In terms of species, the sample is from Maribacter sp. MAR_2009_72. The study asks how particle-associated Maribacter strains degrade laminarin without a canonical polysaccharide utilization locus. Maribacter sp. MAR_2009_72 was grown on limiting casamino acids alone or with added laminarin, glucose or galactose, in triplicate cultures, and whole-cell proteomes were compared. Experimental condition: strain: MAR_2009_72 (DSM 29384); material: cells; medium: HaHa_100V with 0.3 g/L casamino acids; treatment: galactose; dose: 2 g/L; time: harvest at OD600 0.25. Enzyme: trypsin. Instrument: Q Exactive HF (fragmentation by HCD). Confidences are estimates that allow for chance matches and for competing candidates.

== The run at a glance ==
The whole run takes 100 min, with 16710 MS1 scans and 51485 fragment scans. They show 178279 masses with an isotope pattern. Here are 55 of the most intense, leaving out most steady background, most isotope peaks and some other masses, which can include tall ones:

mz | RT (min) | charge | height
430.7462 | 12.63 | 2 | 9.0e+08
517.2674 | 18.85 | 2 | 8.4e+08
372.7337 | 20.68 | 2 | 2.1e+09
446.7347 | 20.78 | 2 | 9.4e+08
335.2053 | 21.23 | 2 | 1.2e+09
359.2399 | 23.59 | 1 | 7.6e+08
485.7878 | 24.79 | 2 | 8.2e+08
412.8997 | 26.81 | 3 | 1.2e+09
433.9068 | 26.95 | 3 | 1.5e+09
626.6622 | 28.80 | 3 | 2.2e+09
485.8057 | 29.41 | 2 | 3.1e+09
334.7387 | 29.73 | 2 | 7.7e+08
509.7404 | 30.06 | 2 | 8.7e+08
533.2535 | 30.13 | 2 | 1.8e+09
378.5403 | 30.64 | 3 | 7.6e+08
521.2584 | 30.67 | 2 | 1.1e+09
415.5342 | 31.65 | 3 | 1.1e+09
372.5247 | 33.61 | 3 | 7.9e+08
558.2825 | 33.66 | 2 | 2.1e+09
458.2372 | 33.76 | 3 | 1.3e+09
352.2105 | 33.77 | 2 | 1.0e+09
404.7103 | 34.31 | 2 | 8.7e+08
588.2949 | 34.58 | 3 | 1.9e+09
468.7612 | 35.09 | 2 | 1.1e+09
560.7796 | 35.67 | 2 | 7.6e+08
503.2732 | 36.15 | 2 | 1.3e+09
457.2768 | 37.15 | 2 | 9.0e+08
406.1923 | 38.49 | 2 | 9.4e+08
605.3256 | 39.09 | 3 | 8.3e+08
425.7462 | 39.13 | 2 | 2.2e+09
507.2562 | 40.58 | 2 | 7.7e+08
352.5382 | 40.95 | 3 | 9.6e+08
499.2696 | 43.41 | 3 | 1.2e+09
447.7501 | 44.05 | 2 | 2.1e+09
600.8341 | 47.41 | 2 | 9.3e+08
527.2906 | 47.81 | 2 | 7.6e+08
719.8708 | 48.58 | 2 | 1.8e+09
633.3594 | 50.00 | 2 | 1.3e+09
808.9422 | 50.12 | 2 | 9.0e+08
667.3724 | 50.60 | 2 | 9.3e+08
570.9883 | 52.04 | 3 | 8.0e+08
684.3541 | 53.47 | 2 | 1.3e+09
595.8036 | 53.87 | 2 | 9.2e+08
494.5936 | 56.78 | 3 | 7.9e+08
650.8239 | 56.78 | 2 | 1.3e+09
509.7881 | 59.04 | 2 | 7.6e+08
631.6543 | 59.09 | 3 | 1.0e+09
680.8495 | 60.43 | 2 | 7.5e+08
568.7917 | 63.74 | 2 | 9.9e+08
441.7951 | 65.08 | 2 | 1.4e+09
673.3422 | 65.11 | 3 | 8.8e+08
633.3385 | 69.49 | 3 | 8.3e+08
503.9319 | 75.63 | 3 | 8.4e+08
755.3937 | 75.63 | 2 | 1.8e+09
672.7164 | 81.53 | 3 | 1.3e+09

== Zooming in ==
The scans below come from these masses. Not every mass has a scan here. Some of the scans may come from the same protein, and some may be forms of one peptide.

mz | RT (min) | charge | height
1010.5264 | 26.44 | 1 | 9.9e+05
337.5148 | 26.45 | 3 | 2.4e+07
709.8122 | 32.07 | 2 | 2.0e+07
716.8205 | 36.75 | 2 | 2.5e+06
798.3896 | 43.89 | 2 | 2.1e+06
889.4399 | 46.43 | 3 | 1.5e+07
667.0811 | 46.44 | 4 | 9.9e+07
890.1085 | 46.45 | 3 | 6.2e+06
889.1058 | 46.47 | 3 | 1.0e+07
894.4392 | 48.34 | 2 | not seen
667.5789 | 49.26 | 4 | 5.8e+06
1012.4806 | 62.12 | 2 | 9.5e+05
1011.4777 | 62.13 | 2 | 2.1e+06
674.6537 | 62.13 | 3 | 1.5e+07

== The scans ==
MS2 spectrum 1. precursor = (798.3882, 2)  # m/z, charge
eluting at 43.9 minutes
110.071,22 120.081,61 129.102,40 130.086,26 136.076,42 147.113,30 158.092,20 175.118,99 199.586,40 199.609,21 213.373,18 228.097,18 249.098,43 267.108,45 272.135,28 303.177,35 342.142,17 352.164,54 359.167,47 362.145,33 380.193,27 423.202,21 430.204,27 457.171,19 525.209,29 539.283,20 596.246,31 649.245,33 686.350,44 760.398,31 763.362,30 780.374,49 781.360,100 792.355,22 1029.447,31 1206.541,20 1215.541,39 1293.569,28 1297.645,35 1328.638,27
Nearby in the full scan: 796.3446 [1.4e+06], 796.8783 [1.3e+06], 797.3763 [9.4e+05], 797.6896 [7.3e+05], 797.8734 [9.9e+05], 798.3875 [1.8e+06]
Matched peaks: no assignments
Best candidate: no reliable match

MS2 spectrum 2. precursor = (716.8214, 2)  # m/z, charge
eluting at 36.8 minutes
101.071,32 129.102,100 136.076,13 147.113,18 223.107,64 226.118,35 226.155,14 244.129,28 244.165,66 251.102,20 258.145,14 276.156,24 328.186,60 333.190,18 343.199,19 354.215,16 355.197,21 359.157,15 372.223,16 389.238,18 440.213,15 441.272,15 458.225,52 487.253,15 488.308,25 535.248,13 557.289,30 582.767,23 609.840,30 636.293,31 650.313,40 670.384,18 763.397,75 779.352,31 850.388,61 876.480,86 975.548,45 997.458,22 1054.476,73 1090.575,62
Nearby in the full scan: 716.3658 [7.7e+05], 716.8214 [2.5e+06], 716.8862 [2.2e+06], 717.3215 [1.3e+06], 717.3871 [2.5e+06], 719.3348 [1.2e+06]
Matched peaks:
y3 +ASR: 333.19
y5 +SD: 535.25
y6 +T: 636.29
y7 +E[Methyl]: 779.35
y8 +A: 850.39
y9 +F: 997.46
y10 +G: 1054.48
b2 +SY: 251.10
y11-H2O^2+: 582.77
a2: 223.11
Q immonium: 101.07
Y immonium: 136.08
Best candidate: SYQGFAE[Methyl]TSDASR
Estimated confidence: fairly high, 85%

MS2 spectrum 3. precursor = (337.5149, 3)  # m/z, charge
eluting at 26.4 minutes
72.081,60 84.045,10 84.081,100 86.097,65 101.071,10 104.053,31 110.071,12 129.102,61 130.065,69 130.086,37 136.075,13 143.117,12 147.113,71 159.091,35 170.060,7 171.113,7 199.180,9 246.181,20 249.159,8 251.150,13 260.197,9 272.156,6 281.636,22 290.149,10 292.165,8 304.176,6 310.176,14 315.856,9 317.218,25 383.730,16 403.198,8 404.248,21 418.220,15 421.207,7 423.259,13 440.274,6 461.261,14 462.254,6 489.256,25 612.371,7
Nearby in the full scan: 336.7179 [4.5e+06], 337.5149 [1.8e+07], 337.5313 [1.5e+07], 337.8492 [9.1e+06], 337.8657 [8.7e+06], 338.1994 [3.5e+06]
Matched peaks:
y1 +K: 147.11
y2 +V: 246.18
y3 +A: 317.22
y4 +S: 404.25
b2 +KY: 292.17
b3 +E: 421.21
y1-H2O: 129.10
y1-NH3: 130.09
b3-H2O: 403.20
V immonium: 72.08
E-H2O immonium: 84.05
K-NH3 immonium: 84.08
Y immonium: 136.08
W immonium: 159.09
Best candidate: KYEWSAVK
Estimated confidence: high, 99%

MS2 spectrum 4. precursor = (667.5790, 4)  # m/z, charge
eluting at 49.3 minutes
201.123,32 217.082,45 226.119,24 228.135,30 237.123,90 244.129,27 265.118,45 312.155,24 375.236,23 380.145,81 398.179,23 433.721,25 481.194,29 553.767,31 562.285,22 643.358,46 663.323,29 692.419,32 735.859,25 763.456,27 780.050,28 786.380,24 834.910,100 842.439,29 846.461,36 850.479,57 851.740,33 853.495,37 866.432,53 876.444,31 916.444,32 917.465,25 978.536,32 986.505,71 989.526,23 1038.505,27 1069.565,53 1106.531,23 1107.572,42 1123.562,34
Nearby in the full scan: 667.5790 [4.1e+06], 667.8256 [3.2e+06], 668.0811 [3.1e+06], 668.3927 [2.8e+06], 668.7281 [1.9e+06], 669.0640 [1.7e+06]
Matched peaks:
y5: 643.36
y9: 986.51
y10 +H: 1123.56
y10^2+: 562.29
y13^2+ +AEF: 735.86
y14^2+ +T: 786.38
y15^2+ +P: 834.91
y16^2+ +Y: 916.44
y22^3+: 851.74
b2 +IS: 201.12
y10-NH3: 1106.53
y10-NH3^2+: 553.77
b3-H2O: 312.16
internal-SEY: 380.15
internal-PWN: 398.18
Best candidate: ISEYVN[Deamidated]KYPTAEFHGGQTPWNVK with an M+1 precursor
Estimated confidence: medium, 70%
Not ruled out: ISEYVNKYPTAEFHGGQTPWNVK with an M+2 precursor, very low, 20%

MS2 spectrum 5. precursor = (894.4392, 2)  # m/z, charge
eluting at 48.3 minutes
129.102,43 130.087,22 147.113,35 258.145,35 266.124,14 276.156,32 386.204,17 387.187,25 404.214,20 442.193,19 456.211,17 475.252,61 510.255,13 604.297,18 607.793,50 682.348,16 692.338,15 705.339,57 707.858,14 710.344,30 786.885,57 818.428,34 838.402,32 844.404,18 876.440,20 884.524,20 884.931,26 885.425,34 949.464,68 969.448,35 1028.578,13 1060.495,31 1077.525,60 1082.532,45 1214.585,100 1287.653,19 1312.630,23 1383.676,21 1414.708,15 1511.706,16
Matched peaks:
y1 +K: 147.11
y2 +E: 276.16
y3 +Q: 404.21
y4 +A: 475.25
y5 +E: 604.30
y6 +T: 705.34
y7 +I: 818.43
y8 +M: 949.46
y9 +Q: 1077.53
y10 +H: 1214.59
y10^2+: 607.79
y12 +SI: 1414.71
y12^2+: 707.86
y14^2+ +GT: 786.89
y15^2+ +D: 844.40
b7: 710.34
b8 +Q: 838.40
b9 +M: 969.45
b10 +I: 1082.53
b12 +TE: 1312.63
b13 +A: 1383.68
b13^2+: 692.34
b14 +Q: 1511.71
y1-H2O: 129.10
y1-NH3: 130.09
y2-H2O: 258.15
y3-H2O: 386.20
y3-NH3: 387.19
y9-NH3: 1060.50
b5-H2O: 442.19
a7: 682.35
precursor-H2O^2+: 884.93
precursor-NH3^2+: 885.43
internal-HQ: 266.12
Best candidate: VDGTSIHQMITEAQEK with an M+1 precursor
Estimated confidence: high, 99%

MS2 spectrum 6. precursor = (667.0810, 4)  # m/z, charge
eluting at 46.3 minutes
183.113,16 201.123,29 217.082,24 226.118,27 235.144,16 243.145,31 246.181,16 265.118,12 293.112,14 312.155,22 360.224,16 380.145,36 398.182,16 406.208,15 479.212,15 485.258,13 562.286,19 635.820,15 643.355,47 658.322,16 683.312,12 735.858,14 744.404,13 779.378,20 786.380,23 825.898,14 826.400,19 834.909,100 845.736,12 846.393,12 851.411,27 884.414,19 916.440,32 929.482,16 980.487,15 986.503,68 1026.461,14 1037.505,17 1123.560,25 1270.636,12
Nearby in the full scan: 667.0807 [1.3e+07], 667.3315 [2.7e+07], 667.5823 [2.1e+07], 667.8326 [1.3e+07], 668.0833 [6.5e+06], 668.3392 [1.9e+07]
Matched peaks:
y2 +VK: 246.18
y3 +N: 360.22
y5 +PW: 643.36
y6 +T: 744.40
y8 +GQ: 929.48
y9 +G: 986.50
y10 +H: 1123.56
y10^2+: 562.29
y11 +F: 1270.64
y11^2+: 635.82
y13^2+ +AE: 735.86
y14^2+ +T: 786.38
y15^2+ +P: 834.91
y16^2+ +Y: 916.44
y17^2+ +K: 980.49
y18^2+ +N: 1037.51
y20^3+ +YV: 779.38
y22^3+ +SE: 851.41
b2 +IS: 201.12
y15-H2O^2+: 825.90
y15-NH3^2+: 826.40
b2-H2O: 183.11
b3-H2O: 312.16
internal-SE: 217.08
internal-NK: 243.15
internal-EY-CO: 265.12
internal-EY: 293.11
internal-SEY: 380.15
internal-PWN: 398.18
internal-NKY: 406.21
internal-SEYV: 479.21
internal-PTAEFH: 683.31
Best candidate: ISEYVNKYPTAEFHGGQTPWNVK
Estimated confidence: high, 99%

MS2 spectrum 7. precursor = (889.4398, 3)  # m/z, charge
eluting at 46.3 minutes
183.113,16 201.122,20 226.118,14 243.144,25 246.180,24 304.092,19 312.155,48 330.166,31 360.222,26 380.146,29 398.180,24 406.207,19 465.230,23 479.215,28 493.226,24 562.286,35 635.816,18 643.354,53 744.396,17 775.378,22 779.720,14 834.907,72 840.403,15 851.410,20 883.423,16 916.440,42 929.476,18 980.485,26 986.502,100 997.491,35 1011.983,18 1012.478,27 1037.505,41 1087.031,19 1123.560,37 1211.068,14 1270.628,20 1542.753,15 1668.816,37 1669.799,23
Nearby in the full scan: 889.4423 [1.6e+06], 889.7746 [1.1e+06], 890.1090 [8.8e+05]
Matched peaks:
y2 +VK: 246.18
y3 +N: 360.22
y5 +PW: 643.35
y6 +T: 744.40
y8 +GQ: 929.48
y9 +G: 986.50
y10 +H: 1123.56
y10^2+: 562.29
y11 +F: 1270.63
y11^2+: 635.82
y15: 1668.82
y15^2+: 834.91
y16^2+ +Y: 916.44
y17^2+ +K: 980.49
y18^2+ +N: 1037.51
y19^2+ +V: 1087.03
y22^3+ +SEY: 851.41
b2 +IS: 201.12
b3 +E: 330.17
b4 +Y: 493.23
b8: 997.49
b13: 1542.75
b14^2+ +H: 840.40
b18^2+: 1011.98
b2-H2O: 183.11
b3-H2O: 312.16
a4: 465.23
precursor-NH3^3+: 883.42
internal-NK: 243.14
internal-SEY: 380.15
internal-PWN: 398.18
internal-NKY: 406.21
internal-SEYV: 479.22
b18^2+ isotope: 1012.48
Best candidate: ISEYVNKYPTAEFHGGQTPWNVK with an M+1 precursor
Estimated confidence: high, 99%

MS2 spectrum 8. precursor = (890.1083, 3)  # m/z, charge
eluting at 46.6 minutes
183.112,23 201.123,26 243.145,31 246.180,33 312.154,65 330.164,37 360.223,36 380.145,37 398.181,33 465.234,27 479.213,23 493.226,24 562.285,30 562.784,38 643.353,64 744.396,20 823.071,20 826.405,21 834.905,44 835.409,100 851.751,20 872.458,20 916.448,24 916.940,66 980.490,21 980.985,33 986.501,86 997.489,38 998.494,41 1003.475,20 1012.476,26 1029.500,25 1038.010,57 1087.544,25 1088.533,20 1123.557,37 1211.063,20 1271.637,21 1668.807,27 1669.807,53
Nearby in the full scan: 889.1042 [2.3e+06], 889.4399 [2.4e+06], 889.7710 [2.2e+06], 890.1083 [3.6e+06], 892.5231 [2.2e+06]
Matched peaks:
y2 +VK: 246.18
y3 +N: 360.22
y5 +PW: 643.35
y6 +T: 744.40
y7 +Q: 872.46
y9 +GG: 986.50
y10 +H: 1123.56
y10^2+: 562.29
y15: 1668.81
y15^2+: 834.91
y16^2+ +Y: 916.45
y17^2+ +K: 980.49
y18^2+ +N[Deamidated]: 1038.01
y19^2+ +V: 1087.54
b2 +IS: 201.12
b3 +E: 330.16
b4 +Y: 493.23
b7 +VN[Deamidated]K: 835.41
b8 +Y: 998.49
b18^2+: 1012.48
b21^2+ +PWN: 1211.06
y15-NH3^2+: 826.41
y18-NH3^2+: 1029.50
b2-H2O: 183.11
b3-H2O: 312.15
b18-H2O^2+: 1003.48
a4: 465.23
internal-SEY: 380.15
internal-PWN: 398.18
internal-SEYV: 479.21
y10^2+ isotope: 562.78
y17^2+ isotope: 980.99
y15 isotope: 1669.81
Best candidate: ISEYVN[Deamidated]KYPTAEFHGGQTPWNVK with an M+2 precursor
Estimated confidence: fairly high, 85%
Not ruled out: ISEYVNKYPTAEFHGGQTPWNVK with an M+3 precursor, very low, 5%

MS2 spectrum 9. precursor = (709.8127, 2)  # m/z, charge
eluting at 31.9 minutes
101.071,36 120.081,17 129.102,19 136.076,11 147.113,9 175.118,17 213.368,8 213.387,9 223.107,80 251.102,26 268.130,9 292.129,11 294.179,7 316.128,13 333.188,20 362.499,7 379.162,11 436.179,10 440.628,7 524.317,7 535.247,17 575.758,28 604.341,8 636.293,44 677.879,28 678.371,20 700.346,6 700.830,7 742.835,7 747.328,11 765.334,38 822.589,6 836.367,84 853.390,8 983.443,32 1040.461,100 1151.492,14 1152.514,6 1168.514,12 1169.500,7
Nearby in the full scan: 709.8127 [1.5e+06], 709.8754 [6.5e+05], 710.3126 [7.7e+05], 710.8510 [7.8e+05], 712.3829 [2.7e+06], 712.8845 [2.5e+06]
Relative to scan 2, this peptide measures about 14.02 Da lighter. Shared peaks include that scan's b2, y3, y5 and y6. Moved by the same mass: scan 2's y7 to 765.33, y8 to 836.37, y9 to 983.44, y10 to 1040.46.
Matched peaks:
y1 +R: 175.12
y3 +AS: 333.19
y5 +SD: 535.25
y6 +T: 636.29
y7 +E: 765.33
y8 +A: 836.37
y9 +F: 983.44
y10 +G: 1040.46
y11 +Q: 1168.51
b2 +SY: 251.10
b3 +Q: 379.16
b4 +G: 436.18
y7-H2O: 747.33
y11-NH3: 1151.49
y11-H2O^2+: 575.76
a2: 223.11
internal-YQ: 292.13
Q immonium: 101.07
F immonium: 120.08
Y immonium: 136.08
Best candidate: SYQGFAETSDASR
Estimated confidence: high, 99%

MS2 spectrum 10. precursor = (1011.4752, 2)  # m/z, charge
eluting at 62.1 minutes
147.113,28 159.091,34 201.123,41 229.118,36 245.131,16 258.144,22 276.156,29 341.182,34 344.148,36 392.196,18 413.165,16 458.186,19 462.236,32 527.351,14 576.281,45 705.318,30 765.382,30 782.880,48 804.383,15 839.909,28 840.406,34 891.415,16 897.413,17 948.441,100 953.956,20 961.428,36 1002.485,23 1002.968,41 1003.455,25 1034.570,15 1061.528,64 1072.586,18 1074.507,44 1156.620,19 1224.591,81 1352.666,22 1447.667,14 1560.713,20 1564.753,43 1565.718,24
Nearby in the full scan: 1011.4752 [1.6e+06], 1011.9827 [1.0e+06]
Matched peaks:
y1 +K: 147.11
y2 +E: 276.16
y3 +W: 462.24
y4 +N: 576.28
y5 +E: 705.32
y6 +V: 804.38
y7 +S: 891.42
y8 +G: 948.44
y9 +I: 1061.53
y10 +Y: 1224.59
y11 +K: 1352.67
y13 +PD: 1564.75
y13^2+: 782.88
y14^2+ +N: 839.91
y15^2+ +D: 897.41
y16^2+ +L: 953.96
b2 +DL: 229.12
b3 +D: 344.15
b4 +N: 458.19
b8: 961.43
b9 +I: 1074.51
b14: 1560.71
y2-H2O: 258.14
a2: 201.12
precursor-H2O^2+: 1002.49
precursor-NH3^2+: 1002.97
internal-PDK: 341.18
W immonium: 159.09
y14^2+ isotope: 840.41
Best candidate: DLDNPDKYIGSVENWEK
Estimated confidence: high, 99%

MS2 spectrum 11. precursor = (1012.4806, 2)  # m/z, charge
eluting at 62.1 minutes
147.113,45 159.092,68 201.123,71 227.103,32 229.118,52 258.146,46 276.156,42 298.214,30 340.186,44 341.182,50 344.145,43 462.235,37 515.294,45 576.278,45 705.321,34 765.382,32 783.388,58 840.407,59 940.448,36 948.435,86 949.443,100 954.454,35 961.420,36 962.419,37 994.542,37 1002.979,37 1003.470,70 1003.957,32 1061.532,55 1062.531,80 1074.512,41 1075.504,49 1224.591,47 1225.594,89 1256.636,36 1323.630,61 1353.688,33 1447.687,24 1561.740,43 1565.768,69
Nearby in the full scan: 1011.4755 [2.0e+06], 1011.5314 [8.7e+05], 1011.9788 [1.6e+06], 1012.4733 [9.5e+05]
Matched peaks:
y1 +K: 147.11
y2 +E: 276.16
y3 +W: 462.24
y4 +N: 576.28
y5 +E: 705.32
y8 +GSV: 948.44
y9 +I: 1061.53
y10 +Y: 1224.59
b2 +DL: 229.12
b3 +D: 344.15
b8: 961.42
b9 +I: 1074.51
y2-H2O: 258.15
a2: 201.12
internal-PDK: 341.18
W immonium: 159.09
y8 isotope: 949.44
b8 isotope: 962.42
y9 isotope: 1062.53
y10 isotope: 1225.59
Best candidate: DLDNPDKYIGSVENWEK with an M+2 precursor
Estimated confidence: fairly high, 90%

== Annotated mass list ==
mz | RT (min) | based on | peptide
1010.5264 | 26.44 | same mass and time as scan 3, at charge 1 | KYEWSAVK
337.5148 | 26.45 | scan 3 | KYEWSAVK
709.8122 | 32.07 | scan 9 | SYQGFAETSDASR
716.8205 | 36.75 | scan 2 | SYQGFAE[Methyl]TSDASR
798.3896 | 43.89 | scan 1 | unassigned
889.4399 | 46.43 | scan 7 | ISEYVNKYPTAEFHGGQTPWNVK with an M+1 precursor
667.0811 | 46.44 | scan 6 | ISEYVNKYPTAEFHGGQTPWNVK
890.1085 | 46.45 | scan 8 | ISEYVN[Deamidated]KYPTAEFHGGQTPWNVK with an M+2 precursor
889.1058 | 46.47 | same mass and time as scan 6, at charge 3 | ISEYVNKYPTAEFHGGQTPWNVK
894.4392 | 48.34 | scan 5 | VDGTSIHQMITEAQEK with an M+1 precursor
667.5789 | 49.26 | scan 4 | ISEYVN[Deamidated]KYPTAEFHGGQTPWNVK with an M+1 precursor (uncertain)
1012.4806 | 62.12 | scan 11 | DLDNPDKYIGSVENWEK with an M+2 precursor
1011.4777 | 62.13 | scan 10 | DLDNPDKYIGSVENWEK
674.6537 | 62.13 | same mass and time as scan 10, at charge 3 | DLDNPDKYIGSVENWEK